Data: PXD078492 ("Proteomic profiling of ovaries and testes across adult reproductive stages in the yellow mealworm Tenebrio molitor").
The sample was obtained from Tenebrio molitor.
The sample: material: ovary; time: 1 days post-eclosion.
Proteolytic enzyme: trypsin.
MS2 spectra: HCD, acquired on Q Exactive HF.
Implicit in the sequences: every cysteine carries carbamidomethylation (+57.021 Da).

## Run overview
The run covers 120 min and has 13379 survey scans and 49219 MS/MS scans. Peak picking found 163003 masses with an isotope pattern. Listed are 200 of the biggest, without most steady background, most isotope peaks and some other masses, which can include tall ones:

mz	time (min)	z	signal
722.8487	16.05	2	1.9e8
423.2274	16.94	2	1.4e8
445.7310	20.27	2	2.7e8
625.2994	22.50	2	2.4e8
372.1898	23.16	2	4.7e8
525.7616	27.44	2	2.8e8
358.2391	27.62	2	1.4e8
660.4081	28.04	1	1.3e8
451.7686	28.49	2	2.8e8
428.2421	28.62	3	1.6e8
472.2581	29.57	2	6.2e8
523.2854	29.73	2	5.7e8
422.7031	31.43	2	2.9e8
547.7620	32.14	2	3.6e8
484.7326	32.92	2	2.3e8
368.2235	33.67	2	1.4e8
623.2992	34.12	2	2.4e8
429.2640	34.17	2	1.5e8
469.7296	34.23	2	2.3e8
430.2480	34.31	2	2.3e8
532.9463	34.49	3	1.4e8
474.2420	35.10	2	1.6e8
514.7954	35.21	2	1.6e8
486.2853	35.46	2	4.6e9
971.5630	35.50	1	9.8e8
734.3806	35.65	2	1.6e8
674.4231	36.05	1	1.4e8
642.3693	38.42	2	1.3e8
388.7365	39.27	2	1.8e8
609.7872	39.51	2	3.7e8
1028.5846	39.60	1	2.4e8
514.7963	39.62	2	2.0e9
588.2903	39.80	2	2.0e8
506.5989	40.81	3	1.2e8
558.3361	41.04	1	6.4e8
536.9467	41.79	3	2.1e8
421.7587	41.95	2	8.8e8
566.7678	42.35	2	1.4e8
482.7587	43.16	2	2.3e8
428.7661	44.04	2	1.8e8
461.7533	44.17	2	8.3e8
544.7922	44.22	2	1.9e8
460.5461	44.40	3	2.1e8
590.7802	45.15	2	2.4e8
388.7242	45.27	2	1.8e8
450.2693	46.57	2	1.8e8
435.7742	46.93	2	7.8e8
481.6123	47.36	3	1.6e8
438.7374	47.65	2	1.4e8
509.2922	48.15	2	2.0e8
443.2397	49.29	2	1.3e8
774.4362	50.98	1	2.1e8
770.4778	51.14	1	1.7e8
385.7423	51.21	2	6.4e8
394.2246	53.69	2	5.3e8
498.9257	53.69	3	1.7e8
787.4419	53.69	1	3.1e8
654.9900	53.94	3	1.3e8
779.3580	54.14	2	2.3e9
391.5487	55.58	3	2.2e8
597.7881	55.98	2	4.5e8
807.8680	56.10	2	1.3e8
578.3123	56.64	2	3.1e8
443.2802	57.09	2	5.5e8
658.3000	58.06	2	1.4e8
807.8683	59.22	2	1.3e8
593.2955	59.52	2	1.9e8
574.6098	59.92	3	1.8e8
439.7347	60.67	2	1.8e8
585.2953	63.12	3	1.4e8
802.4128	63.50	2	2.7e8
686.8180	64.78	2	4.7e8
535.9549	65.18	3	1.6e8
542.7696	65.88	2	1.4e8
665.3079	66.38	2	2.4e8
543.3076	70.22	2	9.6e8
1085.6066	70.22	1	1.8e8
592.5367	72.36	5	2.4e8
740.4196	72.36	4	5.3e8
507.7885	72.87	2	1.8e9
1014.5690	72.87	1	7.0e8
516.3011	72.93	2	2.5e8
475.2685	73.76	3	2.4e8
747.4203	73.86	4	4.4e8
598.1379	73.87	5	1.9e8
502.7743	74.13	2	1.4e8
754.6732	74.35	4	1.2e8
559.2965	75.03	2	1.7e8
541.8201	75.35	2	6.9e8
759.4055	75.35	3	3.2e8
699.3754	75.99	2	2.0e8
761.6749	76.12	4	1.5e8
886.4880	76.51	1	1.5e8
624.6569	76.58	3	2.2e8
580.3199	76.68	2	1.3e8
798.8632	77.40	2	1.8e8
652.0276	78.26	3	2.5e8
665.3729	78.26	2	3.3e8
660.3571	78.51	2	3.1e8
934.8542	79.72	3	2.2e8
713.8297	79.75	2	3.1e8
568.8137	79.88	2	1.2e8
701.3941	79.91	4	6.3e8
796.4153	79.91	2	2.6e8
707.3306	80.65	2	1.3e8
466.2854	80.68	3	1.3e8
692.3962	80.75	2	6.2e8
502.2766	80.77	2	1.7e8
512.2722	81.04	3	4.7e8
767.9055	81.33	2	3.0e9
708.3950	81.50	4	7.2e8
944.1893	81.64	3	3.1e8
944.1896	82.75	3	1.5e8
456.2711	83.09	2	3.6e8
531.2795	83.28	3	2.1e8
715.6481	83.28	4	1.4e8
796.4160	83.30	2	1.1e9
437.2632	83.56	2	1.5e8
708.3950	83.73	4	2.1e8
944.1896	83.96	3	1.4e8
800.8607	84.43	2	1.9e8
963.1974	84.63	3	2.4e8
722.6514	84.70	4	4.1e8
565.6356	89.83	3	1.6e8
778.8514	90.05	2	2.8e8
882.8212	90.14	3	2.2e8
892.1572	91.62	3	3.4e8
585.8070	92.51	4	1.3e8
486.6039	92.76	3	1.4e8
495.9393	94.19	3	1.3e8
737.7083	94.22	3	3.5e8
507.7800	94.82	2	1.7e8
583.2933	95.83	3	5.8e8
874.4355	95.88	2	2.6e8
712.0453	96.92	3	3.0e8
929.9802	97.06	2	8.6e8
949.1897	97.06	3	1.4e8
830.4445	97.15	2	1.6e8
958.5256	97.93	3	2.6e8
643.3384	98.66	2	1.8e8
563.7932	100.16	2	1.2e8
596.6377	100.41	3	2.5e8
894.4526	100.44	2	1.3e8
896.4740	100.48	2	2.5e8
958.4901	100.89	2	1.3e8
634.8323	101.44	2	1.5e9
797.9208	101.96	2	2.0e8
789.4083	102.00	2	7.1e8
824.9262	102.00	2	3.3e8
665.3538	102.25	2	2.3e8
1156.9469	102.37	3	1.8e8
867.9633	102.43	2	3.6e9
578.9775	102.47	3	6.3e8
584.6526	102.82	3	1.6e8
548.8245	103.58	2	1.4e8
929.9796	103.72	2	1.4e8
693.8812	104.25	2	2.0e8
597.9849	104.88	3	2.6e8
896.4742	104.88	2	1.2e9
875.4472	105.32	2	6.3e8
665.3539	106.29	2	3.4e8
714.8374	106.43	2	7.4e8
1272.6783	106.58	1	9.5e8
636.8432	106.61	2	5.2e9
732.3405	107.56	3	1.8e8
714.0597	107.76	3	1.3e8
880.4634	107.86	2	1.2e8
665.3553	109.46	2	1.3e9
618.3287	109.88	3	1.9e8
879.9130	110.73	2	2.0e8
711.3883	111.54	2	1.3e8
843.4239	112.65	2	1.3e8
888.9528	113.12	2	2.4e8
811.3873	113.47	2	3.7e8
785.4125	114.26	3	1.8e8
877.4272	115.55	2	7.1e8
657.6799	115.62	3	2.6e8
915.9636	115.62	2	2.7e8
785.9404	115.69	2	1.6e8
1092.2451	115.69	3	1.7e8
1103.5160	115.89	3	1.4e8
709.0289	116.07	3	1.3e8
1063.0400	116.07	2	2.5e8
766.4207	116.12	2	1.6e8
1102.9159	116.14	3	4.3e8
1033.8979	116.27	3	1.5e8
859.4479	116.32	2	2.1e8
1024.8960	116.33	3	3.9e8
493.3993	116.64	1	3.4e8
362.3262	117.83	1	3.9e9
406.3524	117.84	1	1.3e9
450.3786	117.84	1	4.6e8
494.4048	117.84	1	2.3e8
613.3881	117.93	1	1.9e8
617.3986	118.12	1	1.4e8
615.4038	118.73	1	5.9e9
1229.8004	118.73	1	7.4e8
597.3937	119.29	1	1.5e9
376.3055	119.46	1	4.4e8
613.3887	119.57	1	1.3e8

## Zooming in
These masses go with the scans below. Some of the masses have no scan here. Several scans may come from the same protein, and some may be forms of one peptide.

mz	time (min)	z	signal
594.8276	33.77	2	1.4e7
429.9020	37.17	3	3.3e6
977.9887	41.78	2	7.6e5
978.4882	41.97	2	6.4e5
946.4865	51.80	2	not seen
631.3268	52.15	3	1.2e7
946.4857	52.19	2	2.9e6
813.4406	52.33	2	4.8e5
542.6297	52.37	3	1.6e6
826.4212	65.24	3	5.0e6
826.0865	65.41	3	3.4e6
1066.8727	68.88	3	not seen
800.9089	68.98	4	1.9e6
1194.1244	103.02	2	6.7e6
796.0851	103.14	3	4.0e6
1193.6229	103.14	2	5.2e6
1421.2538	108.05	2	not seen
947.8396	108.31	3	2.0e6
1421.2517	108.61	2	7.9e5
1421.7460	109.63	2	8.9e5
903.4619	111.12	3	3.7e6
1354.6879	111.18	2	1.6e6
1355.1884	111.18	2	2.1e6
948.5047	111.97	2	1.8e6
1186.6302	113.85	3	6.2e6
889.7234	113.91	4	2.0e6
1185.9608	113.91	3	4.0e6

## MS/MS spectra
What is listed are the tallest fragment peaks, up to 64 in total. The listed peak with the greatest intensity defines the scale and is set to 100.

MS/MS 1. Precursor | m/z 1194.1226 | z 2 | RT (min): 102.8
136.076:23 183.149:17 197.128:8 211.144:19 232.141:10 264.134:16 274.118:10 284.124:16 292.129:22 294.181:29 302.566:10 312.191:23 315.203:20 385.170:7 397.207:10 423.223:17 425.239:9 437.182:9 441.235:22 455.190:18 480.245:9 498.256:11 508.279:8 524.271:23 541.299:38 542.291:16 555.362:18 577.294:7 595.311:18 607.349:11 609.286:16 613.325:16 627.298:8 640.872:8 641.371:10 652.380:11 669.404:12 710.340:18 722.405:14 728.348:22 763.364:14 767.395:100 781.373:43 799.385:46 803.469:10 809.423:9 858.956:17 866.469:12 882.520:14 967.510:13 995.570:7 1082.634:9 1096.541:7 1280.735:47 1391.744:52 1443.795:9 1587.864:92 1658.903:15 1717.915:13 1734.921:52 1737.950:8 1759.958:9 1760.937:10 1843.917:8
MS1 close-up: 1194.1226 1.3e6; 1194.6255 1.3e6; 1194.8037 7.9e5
Marked peaks: 315.203 -> y3 +PAK | 541.299 -> y5 +PE | 767.395 -> y7 +PE | 866.469 -> y8 +V | 967.510 -> y9 +T | 1391.744 -> y13 | 1587.864 -> y15 +PV | 1658.903 -> y16 +A | 1759.958 -> y17 +T | 284.124 -> b3 +ADP | 397.207 -> b4 +L | 498.256 -> b5 +T | 627.298 -> b6 +E | 728.348 -> b7 +T | 799.385 -> b8 +A | 524.271 -> y5-NH3 | 480.245 -> b5-H2O | 609.286 -> b6-H2O | 710.340 -> b7-H2O | 781.373 -> b8-H2O | 183.149 -> internal PL-CO | 197.128 -> internal PV | 211.144 -> internal PL | 294.181 -> internal PVP | 312.191 -> internal PLT | 423.223 -> internal VPEP | 425.239 -> internal PVVE | 441.235 -> internal PLTE
Interpretation: ADPLTETAPVPVVETVPEPEPAK selected as M+1 [99%]

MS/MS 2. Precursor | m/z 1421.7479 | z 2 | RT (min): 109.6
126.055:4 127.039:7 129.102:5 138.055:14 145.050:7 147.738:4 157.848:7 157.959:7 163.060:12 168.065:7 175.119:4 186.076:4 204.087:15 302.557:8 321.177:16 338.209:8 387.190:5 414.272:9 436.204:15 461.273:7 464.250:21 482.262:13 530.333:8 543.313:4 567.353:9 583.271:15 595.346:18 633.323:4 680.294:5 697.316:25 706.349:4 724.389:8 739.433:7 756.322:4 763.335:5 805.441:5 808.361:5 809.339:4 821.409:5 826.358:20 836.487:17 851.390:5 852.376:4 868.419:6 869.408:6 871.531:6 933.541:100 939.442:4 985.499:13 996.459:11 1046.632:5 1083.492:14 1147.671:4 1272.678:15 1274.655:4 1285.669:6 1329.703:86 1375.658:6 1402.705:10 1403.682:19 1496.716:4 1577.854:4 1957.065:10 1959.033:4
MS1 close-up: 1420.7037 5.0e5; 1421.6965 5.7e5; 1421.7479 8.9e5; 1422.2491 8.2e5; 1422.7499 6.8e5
Marked peaks: 414.272 -> y4 | 543.313 -> y5 +E | 739.433 -> y7 +PV | 836.487 -> y8 +P | 933.541 -> y9 +P | 1046.632 -> y10 +L | 1147.671 -> y11 +T | 1957.065 -> y19 | 387.190 -> b4 | 129.102 -> y1-H2O | 756.322 -> b8-NH3 | 868.419 -> b9-H2O | 869.408 -> b9-NH3 | 482.262 -> internal PSPVT
Interpretation: LTN[+0.9840]GNTNGLPSPVTNDVTLPPPVEGPLK [75%]; alternatively LTNGNTN[+0.9840]GLPSPVTNDVTLPPPVEGPLK [5%]; alternatively something unlisted [20%]
The site of the modification is ambiguous.

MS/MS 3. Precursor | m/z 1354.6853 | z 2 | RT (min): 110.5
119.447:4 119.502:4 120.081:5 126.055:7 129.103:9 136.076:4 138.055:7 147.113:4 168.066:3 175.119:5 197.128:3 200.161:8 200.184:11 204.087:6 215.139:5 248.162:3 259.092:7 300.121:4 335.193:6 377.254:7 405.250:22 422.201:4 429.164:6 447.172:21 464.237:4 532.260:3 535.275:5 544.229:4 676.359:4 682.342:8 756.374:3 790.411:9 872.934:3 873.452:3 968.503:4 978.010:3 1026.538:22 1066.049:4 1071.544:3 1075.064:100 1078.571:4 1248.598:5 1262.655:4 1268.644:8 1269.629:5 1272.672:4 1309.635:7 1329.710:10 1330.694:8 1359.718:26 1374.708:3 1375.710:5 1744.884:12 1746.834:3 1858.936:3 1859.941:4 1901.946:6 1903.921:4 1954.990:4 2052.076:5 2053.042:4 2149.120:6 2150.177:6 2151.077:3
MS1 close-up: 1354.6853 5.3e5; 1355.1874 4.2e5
Marked peaks: 147.113 -> y1 +K | 248.162 -> y2 +T | 335.193 -> y3 +S | 464.237 -> y4 +E | 535.275 -> y5 +A | 682.342 -> y6 +F | 1078.571 -> y10 | 1262.655 -> y12 +PS | 1359.718 -> y13 +P | 1744.884 -> y17 | 872.934 -> y17++ | 1954.990 -> y19 +PL | 978.010 -> y19++ | 2052.076 -> y20 +P | 1026.538 -> y20++ | 2149.120 -> y21 +P | 1075.064 -> y21++ | 447.172 -> b4 | 129.103 -> y1-H2O | 1066.049 -> y21-H2O++ | 300.121 -> b3-H2O | 429.164 -> b4-H2O | 197.128 -> internal PV | 259.092 -> internal EE | 405.250 -> internal IPPP | 120.081 -> Imm-F
Interpretation: STEEIPPPLPSSNPPSPVTVFAESTK [99%]

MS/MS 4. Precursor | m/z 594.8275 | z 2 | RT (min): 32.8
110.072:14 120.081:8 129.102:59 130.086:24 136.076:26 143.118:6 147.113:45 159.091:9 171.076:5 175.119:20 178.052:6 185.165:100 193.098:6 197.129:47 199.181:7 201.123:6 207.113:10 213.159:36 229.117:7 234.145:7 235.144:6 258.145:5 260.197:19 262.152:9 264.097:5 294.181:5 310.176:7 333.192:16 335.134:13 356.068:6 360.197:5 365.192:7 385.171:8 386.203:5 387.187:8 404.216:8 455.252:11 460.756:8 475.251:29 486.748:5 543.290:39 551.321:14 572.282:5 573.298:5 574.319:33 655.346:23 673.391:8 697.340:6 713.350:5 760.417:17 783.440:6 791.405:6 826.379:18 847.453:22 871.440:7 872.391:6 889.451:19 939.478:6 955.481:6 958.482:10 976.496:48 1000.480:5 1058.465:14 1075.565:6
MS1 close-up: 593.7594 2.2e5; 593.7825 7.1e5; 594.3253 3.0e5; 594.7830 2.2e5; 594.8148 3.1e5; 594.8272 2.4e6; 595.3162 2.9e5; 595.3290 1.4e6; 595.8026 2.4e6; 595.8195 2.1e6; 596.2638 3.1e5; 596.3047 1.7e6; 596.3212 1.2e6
Marked peaks: 147.113 -> y1 +K | 404.216 -> y3 +QE | 475.251 -> y4 +A | 574.319 -> y5 +V | 673.391 -> y6 +V | 760.417 -> y7 +S | 847.453 -> y8 +S | 976.496 -> y9 +E | 1075.565 -> y10 +V | 213.159 -> b2 +LV | 129.102 -> y1-H2O | 130.086 -> y1-NH3 | 258.145 -> y2-H2O | 386.203 -> y3-H2O | 387.187 -> y3-NH3 | 958.482 -> y9-H2O | 185.165 -> a2 | 201.123 -> internal VE-CO | 229.117 -> internal VE
Interpretation: LVESSVVAQEK [99%]

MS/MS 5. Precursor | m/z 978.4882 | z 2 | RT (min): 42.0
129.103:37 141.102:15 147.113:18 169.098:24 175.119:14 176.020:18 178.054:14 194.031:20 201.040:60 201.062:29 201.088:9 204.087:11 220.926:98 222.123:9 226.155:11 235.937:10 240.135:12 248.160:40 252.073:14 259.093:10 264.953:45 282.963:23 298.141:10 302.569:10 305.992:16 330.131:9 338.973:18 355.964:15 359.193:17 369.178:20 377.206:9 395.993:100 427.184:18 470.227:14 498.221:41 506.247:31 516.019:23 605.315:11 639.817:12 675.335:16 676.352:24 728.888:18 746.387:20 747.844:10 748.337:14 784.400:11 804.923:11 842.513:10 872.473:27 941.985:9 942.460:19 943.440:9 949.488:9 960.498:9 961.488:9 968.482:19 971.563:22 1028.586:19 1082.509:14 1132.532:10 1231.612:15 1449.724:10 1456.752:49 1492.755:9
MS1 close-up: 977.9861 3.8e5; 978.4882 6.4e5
Marked peaks: 147.113 -> y1 +K | 248.160 -> y2 +T | 377.206 -> y3 +E | 506.247 -> y4 +E | 605.315 -> y5 +V | 676.352 -> y6 +A | 872.473 -> y8 +PV | 1231.612 -> y11 +TEE | 1456.752 -> y13 +PK | 728.888 -> y13++ | 169.098 -> b2 +AP | 240.135 -> b3 +A | 369.178 -> b4 +E | 498.221 -> b5 +E | 1082.509 -> b10 | 639.817 -> b12++ +PV | 675.335 -> b13++ +A | 129.103 -> y1-H2O | 359.193 -> y3-H2O | 784.400 -> y14-H2O++ | 222.123 -> b3-H2O | 141.102 -> a2 | 470.227 -> a5 | 968.482 -> parent-H2O++ | 298.141 -> internal PAE | 330.131 -> internal AEE | 427.184 -> internal PAEE
Interpretation: APAEEPKTEEPVAVEETK selected as M+2 [99%]

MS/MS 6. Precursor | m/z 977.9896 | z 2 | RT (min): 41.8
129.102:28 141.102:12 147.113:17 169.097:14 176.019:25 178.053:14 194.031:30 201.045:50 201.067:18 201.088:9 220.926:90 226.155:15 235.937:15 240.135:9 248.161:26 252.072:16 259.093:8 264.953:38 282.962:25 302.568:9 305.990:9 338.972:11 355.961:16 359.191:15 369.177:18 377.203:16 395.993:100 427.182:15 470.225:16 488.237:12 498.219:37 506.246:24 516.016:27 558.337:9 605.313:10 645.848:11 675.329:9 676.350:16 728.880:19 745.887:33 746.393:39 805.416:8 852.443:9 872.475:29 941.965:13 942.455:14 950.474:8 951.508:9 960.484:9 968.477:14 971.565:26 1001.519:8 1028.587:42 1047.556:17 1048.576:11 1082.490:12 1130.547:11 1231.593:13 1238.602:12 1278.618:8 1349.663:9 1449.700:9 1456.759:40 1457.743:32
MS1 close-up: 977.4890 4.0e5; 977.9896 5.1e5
Marked peaks: 147.113 -> y1 +K | 248.161 -> y2 +T | 377.203 -> y3 +E | 506.246 -> y4 +E | 605.313 -> y5 +V | 676.350 -> y6 +A | 872.475 -> y8 +PV | 1001.519 -> y9 +E | 1130.547 -> y10 +E | 1231.593 -> y11 +T | 1456.759 -> y13 +PK | 728.880 -> y13++ | 941.965 -> y17++ | 169.097 -> b2 +AP | 240.135 -> b3 +A | 369.177 -> b4 +E | 498.219 -> b5 +E | 1082.490 -> b10 | 1278.618 -> b12 +PV | 1349.663 -> b13 +A | 675.329 -> b13++ | 129.102 -> y1-H2O | 359.191 -> y3-H2O | 488.237 -> y4-H2O | 141.102 -> a2 | 470.225 -> a5 | 968.477 -> parent-H2O++ | 427.182 -> internal PAEE
Interpretation: APAEEPKTEEPVAVEETK selected as M+1 [99%]

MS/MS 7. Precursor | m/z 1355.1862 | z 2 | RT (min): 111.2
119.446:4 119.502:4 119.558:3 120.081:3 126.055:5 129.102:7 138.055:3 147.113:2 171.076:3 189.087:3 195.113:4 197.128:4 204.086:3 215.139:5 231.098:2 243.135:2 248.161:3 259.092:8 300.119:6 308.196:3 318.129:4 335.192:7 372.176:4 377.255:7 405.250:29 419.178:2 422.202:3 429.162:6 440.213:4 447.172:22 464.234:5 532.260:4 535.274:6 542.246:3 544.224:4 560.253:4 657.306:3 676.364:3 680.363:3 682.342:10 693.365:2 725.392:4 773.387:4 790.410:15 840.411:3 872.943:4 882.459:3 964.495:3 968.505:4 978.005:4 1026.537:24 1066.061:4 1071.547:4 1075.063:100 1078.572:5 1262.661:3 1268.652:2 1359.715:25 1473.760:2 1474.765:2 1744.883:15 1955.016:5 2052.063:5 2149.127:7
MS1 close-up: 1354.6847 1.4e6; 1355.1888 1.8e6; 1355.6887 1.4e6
Marked peaks: 147.113 -> y1 +K | 248.161 -> y2 +T | 335.192 -> y3 +S | 464.234 -> y4 +E | 535.274 -> y5 +A | 682.342 -> y6 +F | 882.459 -> y8 +TV | 1078.572 -> y10 +PV | 1262.661 -> y12 +PS | 1359.715 -> y13 +P | 680.363 -> y13++ | 1473.760 -> y14 +N | 1744.883 -> y17 +PSS | 872.943 -> y17++ | 1955.016 -> y19 +PL | 978.005 -> y19++ | 2052.063 -> y20 +P | 1026.537 -> y20++ | 2149.127 -> y21 +P | 1075.063 -> y21++ | 189.087 -> b2 +ST | 318.129 -> b3 +E | 447.172 -> b4 +E | 560.253 -> b5 +I | 657.306 -> b6 +P | 964.495 -> b9 +PPL | 129.102 -> y1-H2O | 1066.061 -> y21-H2O++ | 171.076 -> b2-H2O | 300.119 -> b3-H2O | 429.162 -> b4-H2O | 542.246 -> b5-H2O | 419.178 -> a4 | 532.260 -> a5 | 195.113 -> internal PP | 197.128 -> internal PV | 215.139 -> internal EI-CO | 231.098 -> internal TE | 243.135 -> internal EI | 259.092 -> internal EE | 308.196 -> internal IPP | 372.176 -> internal EEI | 405.250 -> internal IPPP | 120.081 -> Imm-F | 1474.765 -> y14 M+1
Interpretation: STEEIPPPLPSSNPPSPVTVFAESTK selected as M+1 [99%]

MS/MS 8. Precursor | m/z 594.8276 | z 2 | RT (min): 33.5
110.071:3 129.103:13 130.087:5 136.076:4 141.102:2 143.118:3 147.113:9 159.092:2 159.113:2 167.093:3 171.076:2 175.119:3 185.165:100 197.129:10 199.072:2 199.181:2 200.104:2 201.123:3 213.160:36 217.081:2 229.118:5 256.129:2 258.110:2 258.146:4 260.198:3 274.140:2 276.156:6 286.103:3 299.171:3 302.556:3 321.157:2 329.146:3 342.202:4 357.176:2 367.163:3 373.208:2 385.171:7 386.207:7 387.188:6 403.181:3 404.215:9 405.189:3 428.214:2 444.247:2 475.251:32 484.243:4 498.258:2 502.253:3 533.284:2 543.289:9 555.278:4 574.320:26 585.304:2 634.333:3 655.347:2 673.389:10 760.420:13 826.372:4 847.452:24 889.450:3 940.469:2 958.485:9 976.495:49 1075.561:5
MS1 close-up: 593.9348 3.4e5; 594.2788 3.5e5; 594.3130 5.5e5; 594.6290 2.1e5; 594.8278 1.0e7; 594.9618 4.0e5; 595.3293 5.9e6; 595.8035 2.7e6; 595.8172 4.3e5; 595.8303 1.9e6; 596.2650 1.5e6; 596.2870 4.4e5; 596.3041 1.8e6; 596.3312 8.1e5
Same precursor as scan 4. Shared peaks include scan 4's y3, y4, y5, y6, y7, y8, y9 and y10.
Marked peaks: 147.113 -> y1 +K | 276.156 -> y2 +E | 404.215 -> y3 +Q | 475.251 -> y4 +A | 574.320 -> y5 +V | 673.389 -> y6 +V | 760.420 -> y7 +S | 847.452 -> y8 +S | 976.495 -> y9 +E | 1075.561 -> y10 +V | 213.160 -> b2 +LV | 342.202 -> b3 +E | 129.103 -> y1-H2O | 130.087 -> y1-NH3 | 258.146 -> y2-H2O | 386.207 -> y3-H2O | 387.188 -> y3-NH3 | 958.485 -> y9-H2O | 498.258 -> b5-H2O | 185.165 -> a2 | 199.072 -> internal ES-H2O | 200.104 -> internal AQ | 201.123 -> internal VE-CO | 217.081 -> internal ES | 229.118 -> internal VE | 256.129 -> internal SSV-H2O | 258.110 -> internal QE | 274.140 -> internal SSV | 299.171 -> internal VAQ | 329.146 -> internal AQE | 373.208 -> internal SSVV | 403.181 -> internal VESS | 428.214 -> internal VAQE
Interpretation: LVESSVVAQEK [99%]

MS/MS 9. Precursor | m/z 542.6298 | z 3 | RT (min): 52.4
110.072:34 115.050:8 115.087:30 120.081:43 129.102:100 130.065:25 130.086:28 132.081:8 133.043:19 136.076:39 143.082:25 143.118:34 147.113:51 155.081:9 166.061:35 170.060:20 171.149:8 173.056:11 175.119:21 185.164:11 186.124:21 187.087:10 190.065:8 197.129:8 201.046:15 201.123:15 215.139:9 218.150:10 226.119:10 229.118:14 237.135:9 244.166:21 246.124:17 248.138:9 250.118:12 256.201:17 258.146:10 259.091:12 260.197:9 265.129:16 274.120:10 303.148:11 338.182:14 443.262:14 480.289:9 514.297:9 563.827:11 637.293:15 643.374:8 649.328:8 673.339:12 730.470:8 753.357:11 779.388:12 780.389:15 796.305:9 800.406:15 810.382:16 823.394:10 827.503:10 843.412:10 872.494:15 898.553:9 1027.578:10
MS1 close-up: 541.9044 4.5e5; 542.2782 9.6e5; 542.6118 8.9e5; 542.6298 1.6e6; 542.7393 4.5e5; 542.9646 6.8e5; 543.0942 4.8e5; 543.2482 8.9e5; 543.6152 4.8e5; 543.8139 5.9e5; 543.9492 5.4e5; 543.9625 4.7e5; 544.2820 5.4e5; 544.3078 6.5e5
Marked peaks: 147.113 -> y1 +K | 218.150 -> y2 +A | 827.503 -> y8 | 1027.578 -> y10 +EA | 514.297 -> y10++ | 563.827 -> y11++ +V | 143.082 -> b2 +AA | 129.102 -> y1-H2O | 130.086 -> y1-NH3 | 201.123 -> y2-NH3 | 115.087 -> a2
Interpretation: AAEEVVEAGKVPEVAK [90%]

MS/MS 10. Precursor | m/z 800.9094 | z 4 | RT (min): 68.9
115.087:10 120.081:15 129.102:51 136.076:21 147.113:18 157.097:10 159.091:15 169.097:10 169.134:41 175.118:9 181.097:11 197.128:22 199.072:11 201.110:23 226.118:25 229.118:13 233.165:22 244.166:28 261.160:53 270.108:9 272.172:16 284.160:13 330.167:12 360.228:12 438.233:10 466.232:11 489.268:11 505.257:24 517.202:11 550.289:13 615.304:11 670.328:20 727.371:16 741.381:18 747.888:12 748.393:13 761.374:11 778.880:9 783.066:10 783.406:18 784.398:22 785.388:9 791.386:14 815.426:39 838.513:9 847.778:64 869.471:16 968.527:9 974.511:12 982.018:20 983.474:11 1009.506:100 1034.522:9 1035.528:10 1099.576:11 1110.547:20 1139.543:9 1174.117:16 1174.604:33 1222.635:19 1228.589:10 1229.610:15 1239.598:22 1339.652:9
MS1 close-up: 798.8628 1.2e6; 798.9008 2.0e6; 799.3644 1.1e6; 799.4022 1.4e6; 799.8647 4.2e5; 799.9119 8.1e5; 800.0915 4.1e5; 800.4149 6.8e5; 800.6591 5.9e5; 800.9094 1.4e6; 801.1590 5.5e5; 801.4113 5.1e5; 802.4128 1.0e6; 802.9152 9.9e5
Marked peaks: 147.113 -> y1 +K | 244.166 -> y2 +P | 670.328 -> y6 | 741.381 -> y7 +A | 869.471 -> y8 +K | 968.527 -> y9 +V | 982.018 -> y18++ | 1174.117 -> y22++ | 783.066 -> y22+++ | 1222.635 -> y23++ +P | 815.426 -> y23+++ | 847.778 -> y24+++ +P | 1229.610 -> b24++ | 129.102 -> y1-H2O | 783.406 -> y14-NH3++ | 199.072 -> b2-H2O | 270.108 -> b3-H2O | 466.232 -> b5-H2O | 284.160 -> internal PVS
Interpretation: ESAPVSSPPPESAPSPVKEEEVVKAPAEEPK selected as M+2 [90%]

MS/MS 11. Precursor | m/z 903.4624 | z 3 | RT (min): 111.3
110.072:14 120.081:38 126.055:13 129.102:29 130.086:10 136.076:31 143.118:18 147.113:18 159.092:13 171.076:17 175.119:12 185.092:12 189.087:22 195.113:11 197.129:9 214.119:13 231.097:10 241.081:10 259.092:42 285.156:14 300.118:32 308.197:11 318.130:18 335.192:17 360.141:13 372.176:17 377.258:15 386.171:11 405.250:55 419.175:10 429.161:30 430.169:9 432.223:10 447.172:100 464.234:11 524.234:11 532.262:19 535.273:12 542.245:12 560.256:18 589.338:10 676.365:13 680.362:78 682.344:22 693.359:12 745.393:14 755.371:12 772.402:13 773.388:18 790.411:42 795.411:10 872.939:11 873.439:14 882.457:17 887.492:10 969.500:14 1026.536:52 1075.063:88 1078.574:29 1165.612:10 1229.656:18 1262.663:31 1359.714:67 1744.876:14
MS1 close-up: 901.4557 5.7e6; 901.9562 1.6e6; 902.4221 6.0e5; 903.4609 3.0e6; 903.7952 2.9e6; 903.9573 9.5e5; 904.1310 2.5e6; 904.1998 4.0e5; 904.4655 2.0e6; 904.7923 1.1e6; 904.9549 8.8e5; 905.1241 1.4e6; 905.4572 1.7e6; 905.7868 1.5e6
The same neutral mass as scan 3, at another charge. The peaks in common include scan 3's y6, y10, y12, y13, y17, y17++, y20++ and y21++.
Marked peaks: 147.113 -> y1 +K | 335.192 -> y3 +ST | 464.234 -> y4 +E | 535.273 -> y5 +A | 682.344 -> y6 +F | 882.457 -> y8 +TV | 1078.574 -> y10 +PV | 1165.612 -> y11 +S | 1262.663 -> y12 +P | 1359.714 -> y13 +P | 680.362 -> y13++ | 1744.876 -> y17 | 872.939 -> y17++ | 1026.536 -> y20++ +PPL | 1075.063 -> y21++ +P | 189.087 -> b2 +ST | 318.130 -> b3 +E | 447.172 -> b4 +E | 560.256 -> b5 +I | 129.102 -> y1-H2O | 130.086 -> y1-NH3 | 969.500 -> y19-NH3++ | 171.076 -> b2-H2O | 300.118 -> b3-H2O | 429.161 -> b4-H2O | 542.245 -> b5-H2O | 419.175 -> a4 | 532.262 -> a5 | 185.092 -> internal PS | 195.113 -> internal PP | 197.129 -> internal PV | 231.097 -> internal TE | 241.081 -> internal EE-H2O | 259.092 -> internal EE | 308.197 -> internal IPP | 360.141 -> internal TEE | 372.176 -> internal EEI | 405.250 -> internal IPPP | 589.338 -> internal PPPLPS | 120.081 -> Imm-F | 873.439 -> y17++ M+1
Interpretation: STEEIPPPLPSSNPPSPVTVFAESTK [99%]

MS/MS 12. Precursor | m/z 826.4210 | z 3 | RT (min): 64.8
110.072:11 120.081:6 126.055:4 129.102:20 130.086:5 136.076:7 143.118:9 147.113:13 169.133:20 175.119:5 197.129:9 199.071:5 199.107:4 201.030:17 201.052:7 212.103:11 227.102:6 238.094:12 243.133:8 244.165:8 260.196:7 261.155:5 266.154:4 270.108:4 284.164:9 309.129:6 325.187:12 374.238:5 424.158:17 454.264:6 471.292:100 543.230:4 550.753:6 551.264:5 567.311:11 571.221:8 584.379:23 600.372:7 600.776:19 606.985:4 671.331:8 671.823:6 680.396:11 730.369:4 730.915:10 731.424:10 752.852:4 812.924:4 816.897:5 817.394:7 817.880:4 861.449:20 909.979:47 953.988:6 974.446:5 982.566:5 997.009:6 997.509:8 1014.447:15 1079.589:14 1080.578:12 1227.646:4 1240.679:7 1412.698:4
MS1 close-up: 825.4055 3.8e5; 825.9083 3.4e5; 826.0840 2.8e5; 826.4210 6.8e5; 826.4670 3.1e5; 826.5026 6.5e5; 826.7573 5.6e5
Marked peaks: 147.113 -> y1 +K | 1240.679 -> y11 | 812.924 -> y15++ | 861.449 -> y16++ +P | 909.979 -> y17++ +P | 997.009 -> y19++ +SS | 129.102 -> y1-H2O | 130.086 -> y1-NH3 | 199.071 -> b2-H2O | 270.108 -> b3-H2O | 997.509 -> y19++ M+1
Interpretation: ESAPVSSPPPESAPSPVKEEEVVK selected as M+1 [90%]

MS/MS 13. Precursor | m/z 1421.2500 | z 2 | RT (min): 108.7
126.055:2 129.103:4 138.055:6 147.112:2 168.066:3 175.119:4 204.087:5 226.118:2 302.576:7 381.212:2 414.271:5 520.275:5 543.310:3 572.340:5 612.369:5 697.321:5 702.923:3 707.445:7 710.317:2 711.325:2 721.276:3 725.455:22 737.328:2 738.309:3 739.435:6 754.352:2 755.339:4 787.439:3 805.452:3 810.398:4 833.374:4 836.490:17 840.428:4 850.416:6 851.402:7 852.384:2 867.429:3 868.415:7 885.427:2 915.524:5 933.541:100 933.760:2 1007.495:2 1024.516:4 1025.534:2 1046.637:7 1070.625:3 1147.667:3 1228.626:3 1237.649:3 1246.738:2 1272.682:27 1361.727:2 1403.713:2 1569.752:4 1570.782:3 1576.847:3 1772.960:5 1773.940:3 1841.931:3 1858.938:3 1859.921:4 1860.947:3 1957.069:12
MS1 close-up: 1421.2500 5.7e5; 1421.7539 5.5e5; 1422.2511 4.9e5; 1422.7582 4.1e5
Marked peaks: 147.112 -> y1 +K | 414.271 -> y4 +GPL | 543.310 -> y5 +E | 739.435 -> y7 +PV | 836.490 -> y8 +P | 933.541 -> y9 +P | 1046.637 -> y10 +L | 1147.667 -> y11 +T | 1246.738 -> y12 +V | 1576.847 -> y15 +TND | 1772.960 -> y17 +PV | 1957.069 -> y19 +PS | 885.427 -> b9 | 129.103 -> y1-H2O | 915.524 -> y9-H2O | 697.321 -> b7-H2O | 754.352 -> b8-H2O | 755.339 -> b8-NH3 | 867.429 -> b9-H2O | 868.415 -> b9-NH3 | 381.212 -> internal PSPV | 520.275 -> internal PPPVE
Interpretation: LTNGNTNGLPSPVTNDVTLPPPVEGPLK [90%]

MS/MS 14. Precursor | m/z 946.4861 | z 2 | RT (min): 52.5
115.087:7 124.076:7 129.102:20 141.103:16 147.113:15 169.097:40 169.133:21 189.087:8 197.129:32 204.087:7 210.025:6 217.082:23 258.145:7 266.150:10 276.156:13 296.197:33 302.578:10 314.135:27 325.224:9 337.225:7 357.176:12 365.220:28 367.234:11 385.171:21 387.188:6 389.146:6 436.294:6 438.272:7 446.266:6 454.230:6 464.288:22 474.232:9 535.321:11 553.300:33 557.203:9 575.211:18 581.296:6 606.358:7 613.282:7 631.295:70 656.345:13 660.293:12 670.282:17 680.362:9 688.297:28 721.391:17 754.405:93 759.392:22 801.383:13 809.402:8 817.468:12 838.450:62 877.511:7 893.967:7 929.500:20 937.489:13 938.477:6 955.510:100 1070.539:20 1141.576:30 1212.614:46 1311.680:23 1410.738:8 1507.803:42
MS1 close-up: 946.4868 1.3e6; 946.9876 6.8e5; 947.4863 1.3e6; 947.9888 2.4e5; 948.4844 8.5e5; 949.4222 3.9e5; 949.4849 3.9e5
Marked peaks: 147.113 -> y1 +K | 276.156 -> y2 +E | 631.295 -> y5 +PEE | 759.392 -> y6 +K | 955.510 -> y8 +PV | 1070.539 -> y9 +D | 1141.576 -> y10 +A | 1212.614 -> y11 +A | 1311.680 -> y12 +V | 656.345 -> y12++ | 1410.738 -> y13 +V | 1507.803 -> y14 +P | 754.405 -> y14++ | 838.450 -> y16++ +PA | 217.082 -> b2 +SE | 314.135 -> b3 +P | 385.171 -> b4 +A | 581.296 -> b6 +PV | 680.362 -> b7 +V | 129.102 -> y1-H2O | 258.145 -> y2-H2O | 387.188 -> y3-H2O | 613.282 -> y5-H2O | 938.477 -> y8-NH3 | 893.967 -> y17-H2O++ | 189.087 -> a2 | 357.176 -> a4 | 553.300 -> a6 | 937.489 -> parent-H2O++ | 141.103 -> internal PA-CO | 169.097 -> internal PA | 169.133 -> internal PV-CO | 197.129 -> internal PV | 266.150 -> internal PAP | 296.197 -> internal PVV | 325.224 -> internal PVK | 365.220 -> internal PAPV | 367.234 -> internal APVV | 438.272 -> internal PVVAA | 464.288 -> internal PAPVV | 535.321 -> internal PAPVVA
Interpretation: SEPAPVVAADPVKPEEEK [99%]

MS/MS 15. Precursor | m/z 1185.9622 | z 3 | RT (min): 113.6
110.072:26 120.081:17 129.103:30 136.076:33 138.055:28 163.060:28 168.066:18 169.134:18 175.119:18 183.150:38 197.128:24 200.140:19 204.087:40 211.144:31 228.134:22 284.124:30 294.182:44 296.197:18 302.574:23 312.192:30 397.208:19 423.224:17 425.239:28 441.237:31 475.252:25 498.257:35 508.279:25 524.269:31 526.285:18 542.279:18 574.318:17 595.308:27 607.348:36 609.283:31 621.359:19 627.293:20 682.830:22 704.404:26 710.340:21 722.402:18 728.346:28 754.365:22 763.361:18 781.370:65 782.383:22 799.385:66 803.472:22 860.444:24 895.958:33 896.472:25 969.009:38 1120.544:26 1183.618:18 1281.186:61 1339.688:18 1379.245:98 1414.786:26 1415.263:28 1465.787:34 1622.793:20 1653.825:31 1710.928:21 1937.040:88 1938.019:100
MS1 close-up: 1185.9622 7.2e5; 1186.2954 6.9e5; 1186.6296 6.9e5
Marked peaks: 475.252 -> y4 | 574.318 -> y5 +V | 1710.928 -> y16 | 1937.040 -> y18 +PE | 969.009 -> y18++ | 1281.186 -> y24++ | 1379.245 -> y26++ +PV | 284.124 -> b3 +ADP | 397.208 -> b4 +L | 498.257 -> b5 +T | 627.293 -> b6 +E | 728.346 -> b7 +T | 799.385 -> b8 +A | 129.103 -> y1-H2O | 609.283 -> b6-H2O | 710.340 -> b7-H2O | 781.370 -> b8-H2O | 294.182 -> internal PVP | 296.197 -> internal VPV | 312.192 -> internal PLT | 423.224 -> internal VPEP | 425.239 -> internal PVVE | 441.237 -> internal PLTE | 526.285 -> internal PVVET | 542.279 -> internal PLTET | 621.359 -> internal PVPVVE
Interpretation: ADPLTETAPVPVVETVPEPEPAKLVESSVVAQEK [90%]

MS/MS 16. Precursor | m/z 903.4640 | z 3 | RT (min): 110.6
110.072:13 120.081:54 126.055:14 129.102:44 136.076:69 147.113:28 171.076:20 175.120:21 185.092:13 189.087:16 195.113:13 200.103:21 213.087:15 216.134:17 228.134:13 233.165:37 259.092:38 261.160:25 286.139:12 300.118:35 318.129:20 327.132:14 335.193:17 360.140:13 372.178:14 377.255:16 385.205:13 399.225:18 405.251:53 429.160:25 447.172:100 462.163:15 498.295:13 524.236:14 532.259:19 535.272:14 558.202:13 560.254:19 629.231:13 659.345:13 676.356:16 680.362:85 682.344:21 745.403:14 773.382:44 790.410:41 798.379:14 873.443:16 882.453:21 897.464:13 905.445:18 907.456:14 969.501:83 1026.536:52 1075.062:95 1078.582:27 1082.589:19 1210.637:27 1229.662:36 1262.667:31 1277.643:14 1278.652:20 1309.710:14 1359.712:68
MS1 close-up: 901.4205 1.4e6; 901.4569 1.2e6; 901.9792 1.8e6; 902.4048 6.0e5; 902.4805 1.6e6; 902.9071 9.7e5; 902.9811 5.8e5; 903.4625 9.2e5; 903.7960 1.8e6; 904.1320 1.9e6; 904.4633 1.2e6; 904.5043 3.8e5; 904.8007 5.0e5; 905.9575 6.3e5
The same precursor as scan 11. Recurring here: scan 11's y6, y8, y10, y12, y13, y13++, y20++ and y21++.
Marked peaks: 147.113 -> y1 +K | 335.193 -> y3 +ST | 535.272 -> y5 +AE | 682.344 -> y6 +F | 882.453 -> y8 +TV | 1078.582 -> y10 +PV | 1262.667 -> y12 +PS | 1359.712 -> y13 +P | 680.362 -> y13++ | 1026.536 -> y20++ | 1075.062 -> y21++ +P | 189.087 -> b2 +ST | 318.129 -> b3 +E | 447.172 -> b4 +E | 560.254 -> b5 +I | 129.102 -> y1-H2O | 969.501 -> y19-NH3++ | 171.076 -> b2-H2O | 300.118 -> b3-H2O | 429.160 -> b4-H2O | 532.259 -> a5 | 897.464 -> parent-H2O+++ | 185.092 -> internal PS | 195.113 -> internal PP | 259.092 -> internal EE | 360.140 -> internal TEE | 372.178 -> internal EEI | 405.251 -> internal IPPP | 120.081 -> Imm-F
Interpretation: STEEIPPPLPSSNPPSPVTVFAESTK [99%]
Further peaks fit a co-eluting peptide: VDGILVQLPVPEGVSER/2 at m/z 904.00, with 175.120 -> y1 | 385.205 -> b4 | 498.295 -> b5 | 773.382 -> y7 | 1082.589 -> y10 | 1210.637 -> y11 | 1309.710 -> y12

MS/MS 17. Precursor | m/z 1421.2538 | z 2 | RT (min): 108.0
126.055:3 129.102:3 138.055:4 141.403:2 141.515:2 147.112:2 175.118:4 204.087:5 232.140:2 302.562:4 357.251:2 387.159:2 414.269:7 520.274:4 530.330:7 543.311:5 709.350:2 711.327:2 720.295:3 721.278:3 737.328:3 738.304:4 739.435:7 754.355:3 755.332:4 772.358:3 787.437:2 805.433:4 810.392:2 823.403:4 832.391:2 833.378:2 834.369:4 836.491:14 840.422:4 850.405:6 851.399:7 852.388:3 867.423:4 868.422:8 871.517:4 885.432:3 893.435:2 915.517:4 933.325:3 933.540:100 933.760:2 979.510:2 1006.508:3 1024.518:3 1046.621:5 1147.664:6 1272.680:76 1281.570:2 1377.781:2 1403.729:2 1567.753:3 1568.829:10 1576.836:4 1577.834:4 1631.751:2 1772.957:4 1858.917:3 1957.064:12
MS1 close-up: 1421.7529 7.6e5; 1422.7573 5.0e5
Same precursor as scan 13. The peaks in common include scan 13's y7, y8, y9, y10, y11, y15, y17 and y19.
Marked peaks: 147.112 -> y1 +K | 357.251 -> y3 +PL | 414.269 -> y4 +G | 543.311 -> y5 +E | 739.435 -> y7 +PV | 836.491 -> y8 +P | 933.540 -> y9 +P | 1046.621 -> y10 +L | 1147.664 -> y11 +T | 1576.836 -> y15 | 1772.957 -> y17 +PV | 1957.064 -> y19 +PS | 772.358 -> b8 | 885.432 -> b9 +L | 129.102 -> y1-H2O | 915.517 -> y9-H2O | 754.355 -> b8-H2O | 755.332 -> b8-NH3 | 867.423 -> b9-H2O | 868.422 -> b9-NH3 | 387.159 -> internal TNGN | 520.274 -> internal PPPVE | 1577.834 -> y15 M+1
Interpretation: LTNGNTNGLPSPVTNDVTLPPPVEGPLK [90%]

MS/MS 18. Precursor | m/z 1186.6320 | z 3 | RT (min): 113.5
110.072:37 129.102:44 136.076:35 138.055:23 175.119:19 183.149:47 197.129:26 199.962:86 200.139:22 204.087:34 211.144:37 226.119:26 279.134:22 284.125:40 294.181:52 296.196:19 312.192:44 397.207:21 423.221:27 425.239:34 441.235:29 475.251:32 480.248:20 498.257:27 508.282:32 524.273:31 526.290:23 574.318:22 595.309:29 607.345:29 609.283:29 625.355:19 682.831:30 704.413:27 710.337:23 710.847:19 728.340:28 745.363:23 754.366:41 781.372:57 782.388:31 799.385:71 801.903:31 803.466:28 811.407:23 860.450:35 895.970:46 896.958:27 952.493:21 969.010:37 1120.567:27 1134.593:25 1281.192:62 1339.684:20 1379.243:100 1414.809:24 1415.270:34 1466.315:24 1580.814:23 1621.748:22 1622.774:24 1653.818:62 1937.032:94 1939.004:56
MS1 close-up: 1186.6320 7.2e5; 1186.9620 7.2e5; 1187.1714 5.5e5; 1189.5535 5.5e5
Marked peaks: 475.251 -> y4 | 574.318 -> y5 +V | 1937.032 -> y18 | 969.010 -> y18++ | 1281.192 -> y24++ | 1379.243 -> y26++ +PV | 284.125 -> b3 +ADP | 397.207 -> b4 +L | 498.257 -> b5 +T | 728.340 -> b7 +ET | 799.385 -> b8 +A | 129.102 -> y1-H2O | 480.248 -> b5-H2O | 609.283 -> b6-H2O | 710.337 -> b7-H2O | 781.372 -> b8-H2O | 294.181 -> internal PVP | 296.196 -> internal VPV | 312.192 -> internal PLT | 423.221 -> internal VPEP | 425.239 -> internal PVVE | 441.235 -> internal PLTE | 526.290 -> internal PVVET | 625.355 -> internal PVVETV
Interpretation: ADPLTETAPVPVVETVPEPEPAKLVESSVVAQEK selected as M+2 [90%]

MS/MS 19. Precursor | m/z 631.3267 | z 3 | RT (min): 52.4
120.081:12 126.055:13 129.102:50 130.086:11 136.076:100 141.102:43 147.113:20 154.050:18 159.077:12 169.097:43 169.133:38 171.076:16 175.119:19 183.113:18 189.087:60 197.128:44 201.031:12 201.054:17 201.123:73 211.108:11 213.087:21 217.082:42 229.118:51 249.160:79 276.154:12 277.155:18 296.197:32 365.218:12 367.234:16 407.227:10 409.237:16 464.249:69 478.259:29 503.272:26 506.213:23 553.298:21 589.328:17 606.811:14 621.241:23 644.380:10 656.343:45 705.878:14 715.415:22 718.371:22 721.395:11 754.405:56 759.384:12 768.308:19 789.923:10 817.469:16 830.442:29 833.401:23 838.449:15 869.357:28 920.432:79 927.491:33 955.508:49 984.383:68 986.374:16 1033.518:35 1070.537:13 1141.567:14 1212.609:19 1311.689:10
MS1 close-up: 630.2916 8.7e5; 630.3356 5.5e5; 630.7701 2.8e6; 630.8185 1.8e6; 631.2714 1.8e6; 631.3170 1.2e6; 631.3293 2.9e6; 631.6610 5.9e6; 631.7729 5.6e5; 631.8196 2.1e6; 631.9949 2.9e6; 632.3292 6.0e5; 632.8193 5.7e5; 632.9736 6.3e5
The same neutral mass as scan 14, at another charge and at about the same time. The peaks in common include that scan's y8, y9, y10, y11, y12, y12++, y14++ and y16++.
Marked peaks: 147.113 -> y1 +K | 276.154 -> y2 +E | 759.384 -> y6 | 955.508 -> y8 +PV | 478.259 -> y8++ | 1070.537 -> y9 +D | 1141.567 -> y10 +A | 1212.609 -> y11 +A | 606.811 -> y11++ | 1311.689 -> y12 +V | 656.343 -> y12++ | 705.878 -> y13++ +V | 754.405 -> y14++ +P | 789.923 -> y15++ +A | 838.449 -> y16++ +P | 217.082 -> b2 +SE | 129.102 -> y1-H2O | 130.086 -> y1-NH3 | 189.087 -> a2 | 296.197 -> internal PVV | 365.218 -> internal PAPV | 367.234 -> internal APVV | 553.298 -> internal PVVAAD
Interpretation: SEPAPVVAADPVKPEEEK [99%]

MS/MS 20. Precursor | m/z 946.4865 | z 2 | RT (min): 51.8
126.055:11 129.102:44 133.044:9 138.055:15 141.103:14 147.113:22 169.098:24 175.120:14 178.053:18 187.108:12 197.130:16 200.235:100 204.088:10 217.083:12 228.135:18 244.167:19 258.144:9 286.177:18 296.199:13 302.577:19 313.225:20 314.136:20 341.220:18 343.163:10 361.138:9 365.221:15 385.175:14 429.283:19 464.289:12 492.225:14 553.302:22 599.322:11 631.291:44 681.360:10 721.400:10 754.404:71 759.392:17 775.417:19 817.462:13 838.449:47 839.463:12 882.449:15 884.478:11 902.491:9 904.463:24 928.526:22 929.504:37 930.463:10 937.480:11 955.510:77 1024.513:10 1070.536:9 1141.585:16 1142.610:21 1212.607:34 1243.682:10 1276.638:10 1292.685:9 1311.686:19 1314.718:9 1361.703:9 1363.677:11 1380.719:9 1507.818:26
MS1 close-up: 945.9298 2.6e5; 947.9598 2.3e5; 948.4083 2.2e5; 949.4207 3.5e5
Same neutral mass as scan 19, in a different charge state. Shared peaks include that scan's y6, y8, y9, y10, y11, y12, y14++ and y16++.
Marked peaks: 147.113 -> y1 +K | 631.291 -> y5 | 759.392 -> y6 +K | 955.510 -> y8 +PV | 1070.536 -> y9 +D | 1141.585 -> y10 +A | 1212.607 -> y11 +A | 1311.686 -> y12 +V | 1507.818 -> y14 +PV | 754.404 -> y14++ | 838.449 -> y16++ +PA | 217.083 -> b2 +SE | 314.136 -> b3 +P | 385.175 -> b4 +A | 937.480 -> b10 | 129.102 -> y1-H2O | 258.144 -> y2-H2O | 1243.682 -> b13-H2O | 296.199 -> internal PVV | 341.220 -> internal VVAA | 365.221 -> internal PAPV | 464.289 -> internal PAPVV | 553.302 -> internal PVVAAD
Interpretation: SEPAPVVAADPVKPEEEK [99%]

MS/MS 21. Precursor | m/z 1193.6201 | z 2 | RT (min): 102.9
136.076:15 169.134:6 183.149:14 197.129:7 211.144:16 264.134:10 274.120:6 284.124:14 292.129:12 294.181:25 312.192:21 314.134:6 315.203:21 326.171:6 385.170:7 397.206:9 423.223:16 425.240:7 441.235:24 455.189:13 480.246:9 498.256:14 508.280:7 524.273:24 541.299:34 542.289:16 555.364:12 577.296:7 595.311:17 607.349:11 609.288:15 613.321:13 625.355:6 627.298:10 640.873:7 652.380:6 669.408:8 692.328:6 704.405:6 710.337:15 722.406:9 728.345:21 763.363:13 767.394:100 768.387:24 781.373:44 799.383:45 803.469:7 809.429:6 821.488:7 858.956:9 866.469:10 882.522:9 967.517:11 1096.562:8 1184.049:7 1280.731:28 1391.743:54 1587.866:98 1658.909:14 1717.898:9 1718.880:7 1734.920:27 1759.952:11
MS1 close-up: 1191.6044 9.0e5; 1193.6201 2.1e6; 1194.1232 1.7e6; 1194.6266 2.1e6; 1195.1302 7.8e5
Compared with scan 15, this peptide measures about 1169.64 Da lighter. Recurring here: that scan's b3, b4, b5, b6, b7 and b8. Moved by the same mass: scan 15's y16 to 541.299 (y5 here), y18 to 767.394 (y7 here).
Marked peaks: 315.203 -> y3 +PAK | 541.299 -> y5 +PE | 767.394 -> y7 +PE | 866.469 -> y8 +V | 967.517 -> y9 +T | 1096.562 -> y10 +E | 1391.743 -> y13 +PVV | 1587.866 -> y15 +PV | 1658.909 -> y16 +A | 1759.952 -> y17 +T | 284.124 -> b3 +ADP | 397.206 -> b4 +L | 498.256 -> b5 +T | 627.298 -> b6 +E | 728.345 -> b7 +T | 799.383 -> b8 +A | 524.273 -> y5-NH3 | 480.246 -> b5-H2O | 609.288 -> b6-H2O | 710.337 -> b7-H2O | 781.373 -> b8-H2O | 169.134 -> internal PV-CO | 183.149 -> internal PL-CO | 197.129 -> internal PV | 211.144 -> internal PL | 294.181 -> internal PVP | 312.192 -> internal PLT | 326.171 -> internal DPL | 423.223 -> internal VPEP | 425.240 -> internal PVVE | 441.235 -> internal PLTE | 613.321 -> internal PLTETA | 625.355 -> internal PVVETV
Interpretation: ADPLTETAPVPVVETVPEPEPAK [99%]

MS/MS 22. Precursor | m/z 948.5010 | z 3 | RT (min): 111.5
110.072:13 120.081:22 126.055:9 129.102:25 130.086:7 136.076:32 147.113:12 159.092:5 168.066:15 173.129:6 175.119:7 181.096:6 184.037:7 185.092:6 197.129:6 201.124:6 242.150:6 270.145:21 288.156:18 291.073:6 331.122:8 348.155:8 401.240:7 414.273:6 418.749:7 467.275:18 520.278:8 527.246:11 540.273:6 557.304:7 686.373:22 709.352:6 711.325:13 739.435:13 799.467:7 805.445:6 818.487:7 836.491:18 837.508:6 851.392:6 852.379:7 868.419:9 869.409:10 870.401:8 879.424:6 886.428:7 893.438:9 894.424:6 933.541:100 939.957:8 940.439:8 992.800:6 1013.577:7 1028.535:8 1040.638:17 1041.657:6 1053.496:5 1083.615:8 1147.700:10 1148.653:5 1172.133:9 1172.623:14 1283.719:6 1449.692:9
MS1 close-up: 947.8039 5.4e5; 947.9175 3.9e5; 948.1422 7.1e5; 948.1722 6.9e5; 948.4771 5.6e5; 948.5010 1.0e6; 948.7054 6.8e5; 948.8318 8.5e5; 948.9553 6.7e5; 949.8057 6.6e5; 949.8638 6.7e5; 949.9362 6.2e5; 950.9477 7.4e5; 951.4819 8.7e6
Marked peaks: 147.113 -> y1 +K | 414.273 -> y4 +GPL | 739.435 -> y7 +PVE | 836.491 -> y8 +P | 418.749 -> y8++ | 933.541 -> y9 +P | 467.275 -> y9++ | 1172.133 -> y23++ | 886.428 -> b9 | 129.102 -> y1-H2O | 130.086 -> y1-NH3 | 818.487 -> y8-H2O | 197.129 -> b2-H2O | 868.419 -> b9-H2O | 869.409 -> b9-NH3 | 1053.496 -> b11-NH3 | 520.278 -> internal PPPVE | 527.246 -> internal PVTND
Interpretation: LTNGNTN[+0.9840]GLPSPVTNDVTLPPPVEGPLK selected as M+1 [65%]; alternatively LTN[+0.9840]GNTNGLPSPVTNDVTLPPPVEGPLK selected as M+1 [20%]; alternatively LTNGN[+0.9840]TNGLPSPVTNDVTLPPPVEGPLK selected as M+1 [5%]

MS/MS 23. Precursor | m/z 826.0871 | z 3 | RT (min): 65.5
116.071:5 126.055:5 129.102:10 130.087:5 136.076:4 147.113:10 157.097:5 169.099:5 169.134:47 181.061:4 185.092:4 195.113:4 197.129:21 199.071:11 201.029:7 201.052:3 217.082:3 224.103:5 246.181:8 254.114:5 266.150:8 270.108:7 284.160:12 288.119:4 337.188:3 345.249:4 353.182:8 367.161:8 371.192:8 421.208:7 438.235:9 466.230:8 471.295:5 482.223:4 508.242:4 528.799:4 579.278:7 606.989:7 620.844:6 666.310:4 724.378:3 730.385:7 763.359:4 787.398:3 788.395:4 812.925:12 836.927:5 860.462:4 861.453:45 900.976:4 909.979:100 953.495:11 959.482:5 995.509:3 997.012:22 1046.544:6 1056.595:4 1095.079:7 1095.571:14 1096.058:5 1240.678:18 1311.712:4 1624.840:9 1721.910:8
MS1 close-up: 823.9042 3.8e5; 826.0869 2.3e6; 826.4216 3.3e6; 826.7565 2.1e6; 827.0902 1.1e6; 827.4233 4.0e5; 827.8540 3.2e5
Marked peaks: 147.113 -> y1 +K | 246.181 -> y2 +V | 345.249 -> y3 +V | 860.462 -> y7 | 1056.595 -> y9 +PV | 528.799 -> y9++ | 1240.678 -> y11 +PS | 620.844 -> y11++ | 1311.712 -> y12 +A | 1624.840 -> y15 +PES | 812.925 -> y15++ | 1721.910 -> y16 +P | 861.453 -> y16++ | 909.979 -> y17++ +P | 953.495 -> y18++ +S | 997.012 -> y19++ +S | 1046.544 -> y20++ +V | 1095.079 -> y21++ +P | 730.385 -> y21+++ | 217.082 -> b2 +ES | 288.119 -> b3 +A | 129.102 -> y1-H2O | 130.087 -> y1-NH3 | 900.976 -> y17-H2O++ | 199.071 -> b2-H2O | 270.108 -> b3-H2O | 367.161 -> b4-H2O | 466.230 -> b5-H2O | 157.097 -> internal SP-CO | 169.099 -> internal AP | 169.134 -> internal PV-CO | 185.092 -> internal SP | 195.113 -> internal PP | 197.129 -> internal PV | 266.150 -> internal PVS-H2O | 284.160 -> internal PVS | 353.182 -> internal APSP | 371.192 -> internal PVSS | 421.208 -> internal PPPE | 482.223 -> internal PPESA | 508.242 -> internal PPPES | 579.278 -> internal PPPESA | 1095.571 -> y21++ M+1
Interpretation: ESAPVSSPPPESAPSPVKEEEVVK [99%]

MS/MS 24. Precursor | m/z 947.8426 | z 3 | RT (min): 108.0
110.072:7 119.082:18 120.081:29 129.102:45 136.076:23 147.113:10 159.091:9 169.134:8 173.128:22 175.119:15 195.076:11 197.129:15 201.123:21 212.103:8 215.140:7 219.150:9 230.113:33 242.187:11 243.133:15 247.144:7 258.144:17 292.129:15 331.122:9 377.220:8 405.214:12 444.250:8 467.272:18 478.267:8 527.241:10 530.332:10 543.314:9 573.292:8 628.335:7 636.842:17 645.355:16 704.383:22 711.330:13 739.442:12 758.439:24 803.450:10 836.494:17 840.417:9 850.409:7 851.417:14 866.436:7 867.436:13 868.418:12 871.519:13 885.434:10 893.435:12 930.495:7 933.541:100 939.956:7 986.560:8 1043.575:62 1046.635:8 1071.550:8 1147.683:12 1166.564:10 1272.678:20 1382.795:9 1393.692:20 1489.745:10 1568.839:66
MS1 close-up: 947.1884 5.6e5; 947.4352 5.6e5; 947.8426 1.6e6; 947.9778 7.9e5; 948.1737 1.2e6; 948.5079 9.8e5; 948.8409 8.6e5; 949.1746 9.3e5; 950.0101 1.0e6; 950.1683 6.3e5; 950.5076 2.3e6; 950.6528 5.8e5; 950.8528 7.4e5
Same neutral mass as scan 17, at another charge and at about the same time. The peaks in common include scan 17's b9, y1, y5, y7, y8, y9, y10 and y11.
Marked peaks: 147.113 -> y1 +K | 543.314 -> y5 | 739.442 -> y7 +PV | 836.494 -> y8 +P | 933.541 -> y9 +P | 467.272 -> y9++ | 1046.635 -> y10 +L | 1147.683 -> y11 +T | 930.495 -> y18++ | 215.140 -> b2 +LT | 885.434 -> b9 | 1166.564 -> b12 +PSP | 129.102 -> y1-H2O | 242.187 -> y2-H2O | 197.129 -> b2-H2O | 867.436 -> b9-H2O | 868.418 -> b9-NH3
Interpretation: LTNGNTNGLPSPVTNDVTLPPPVEGPLK [90%]

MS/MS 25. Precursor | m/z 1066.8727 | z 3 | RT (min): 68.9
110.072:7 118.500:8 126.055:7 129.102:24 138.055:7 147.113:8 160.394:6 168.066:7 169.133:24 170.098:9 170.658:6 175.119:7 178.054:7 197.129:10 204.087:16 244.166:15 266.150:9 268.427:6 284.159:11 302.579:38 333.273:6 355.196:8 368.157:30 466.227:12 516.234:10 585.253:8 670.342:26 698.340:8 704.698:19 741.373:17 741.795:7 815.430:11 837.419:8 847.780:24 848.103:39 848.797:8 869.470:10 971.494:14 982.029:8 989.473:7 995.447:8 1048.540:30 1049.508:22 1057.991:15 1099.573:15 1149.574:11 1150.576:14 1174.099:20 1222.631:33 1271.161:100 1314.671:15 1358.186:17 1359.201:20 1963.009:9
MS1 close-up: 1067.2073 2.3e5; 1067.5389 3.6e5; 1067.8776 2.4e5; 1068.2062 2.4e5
Compared with scan 23, this peptide measures about 722.36 Da heavier. The peaks in common include that scan's y1. Moved by the same mass, divided by the ion's charge: that scan's y11 to 1963.009 (y18 here), y11++ to 982.029 (y18++ here), y15++ to 1174.099 (y22++ here), y16++ to 1222.631 (y23++ here), y17++ to 1271.161 (y24++ here).
Marked peaks: 147.113 -> y1 +K | 244.166 -> y2 +P | 670.342 -> y6 | 741.373 -> y7 +A | 869.470 -> y8 +K | 1963.009 -> y18 | 982.029 -> y18++ | 1174.099 -> y22++ | 1222.631 -> y23++ +P | 1271.161 -> y24++ +P | 1314.671 -> y25++ +S | 1358.186 -> y26++ +S | 129.102 -> y1-H2O | 355.196 -> y3-H2O | 466.227 -> b5-H2O | 1057.991 -> b21-NH3++ | 266.150 -> internal PVS-H2O | 284.159 -> internal PVS
Interpretation: ESAPVSSPPPESAPSPVKEEEVVKAPAEEPK [90%]

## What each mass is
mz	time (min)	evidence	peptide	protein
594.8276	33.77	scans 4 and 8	LVESSVVAQEK	Uncharacterized protein (A0A8J6L5X4)
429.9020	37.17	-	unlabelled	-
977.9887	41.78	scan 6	APAEEPKTEEPVAVEETK selected as M+1	Uncharacterized protein (A0A8J6L5X4)
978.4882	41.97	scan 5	APAEEPKTEEPVAVEETK selected as M+2	Uncharacterized protein (A0A8J6L5X4)
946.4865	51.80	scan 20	SEPAPVVAADPVKPEEEK	Uncharacterized protein (A0A8J6L5X4)
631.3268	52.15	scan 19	SEPAPVVAADPVKPEEEK	Uncharacterized protein (A0A8J6L5X4)
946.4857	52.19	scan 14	SEPAPVVAADPVKPEEEK	Uncharacterized protein (A0A8J6L5X4)
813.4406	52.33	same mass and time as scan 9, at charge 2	AAEEVVEAGKVPEVAK	Uncharacterized protein (A0A8J6L5X4)
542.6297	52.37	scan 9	AAEEVVEAGKVPEVAK	Uncharacterized protein (A0A8J6L5X4)
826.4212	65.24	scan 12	ESAPVSSPPPESAPSPVKEEEVVK selected as M+1	Uncharacterized protein (A0A8J6L5X4)
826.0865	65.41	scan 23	ESAPVSSPPPESAPSPVKEEEVVK	Uncharacterized protein (A0A8J6L5X4)
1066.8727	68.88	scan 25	ESAPVSSPPPESAPSPVKEEEVVKAPAEEPK	Uncharacterized protein (A0A8J6L5X4)
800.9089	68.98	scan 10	ESAPVSSPPPESAPSPVKEEEVVKAPAEEPK selected as M+2	Uncharacterized protein (A0A8J6L5X4)
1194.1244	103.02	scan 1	ADPLTETAPVPVVETVPEPEPAK selected as M+1	Uncharacterized protein (A0A8J6L5X4)
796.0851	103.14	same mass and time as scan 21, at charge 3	ADPLTETAPVPVVETVPEPEPAK	Uncharacterized protein (A0A8J6L5X4)
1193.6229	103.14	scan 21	ADPLTETAPVPVVETVPEPEPAK	Uncharacterized protein (A0A8J6L5X4)
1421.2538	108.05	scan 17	LTNGNTNGLPSPVTNDVTLPPPVEGPLK	Uncharacterized protein (A0A8J6L5X4)
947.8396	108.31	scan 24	LTNGNTNGLPSPVTNDVTLPPPVEGPLK	Uncharacterized protein (A0A8J6L5X4)
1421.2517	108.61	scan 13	LTNGNTNGLPSPVTNDVTLPPPVEGPLK	Uncharacterized protein (A0A8J6L5X4)
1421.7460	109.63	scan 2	LTN[+0.9840]GNTNGLPSPVTNDVTLPPPVEGPLK (uncertain)	Uncharacterized protein (A0A8J6L5X4), if the peptide is right
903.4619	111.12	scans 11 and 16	STEEIPPPLPSSNPPSPVTVFAESTK	Uncharacterized protein (A0A8J6L5X4)
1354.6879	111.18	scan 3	STEEIPPPLPSSNPPSPVTVFAESTK	Uncharacterized protein (A0A8J6L5X4)
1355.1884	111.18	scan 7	STEEIPPPLPSSNPPSPVTVFAESTK selected as M+1	Uncharacterized protein (A0A8J6L5X4)
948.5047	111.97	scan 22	LTNGNTN[+0.9840]GLPSPVTNDVTLPPPVEGPLK selected as M+1 (uncertain)	Uncharacterized protein (A0A8J6L5X4)
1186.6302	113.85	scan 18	ADPLTETAPVPVVETVPEPEPAKLVESSVVAQEK selected as M+2	Uncharacterized protein (A0A8J6L5X4)
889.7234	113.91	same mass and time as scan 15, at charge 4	ADPLTETAPVPVVETVPEPEPAKLVESSVVAQEK	Uncharacterized protein (A0A8J6L5X4)
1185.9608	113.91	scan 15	ADPLTETAPVPVVETVPEPEPAKLVESSVVAQEK	Uncharacterized protein (A0A8J6L5X4)

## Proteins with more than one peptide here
- Scans 1, 3, 4, 5, 6, 7, 8, 9, 10, 11, 12, 13, 14, 15, 16, 17, 18, 19, 20, 21, 22, 23, 24 and 25: 10 peptides of Uncharacterized protein (GEV33_013945, A0A8J6L5X4). These scans cover residues 265-322, 326-403 and 525-552 of its 590 residues. Scan 2 may belong here too.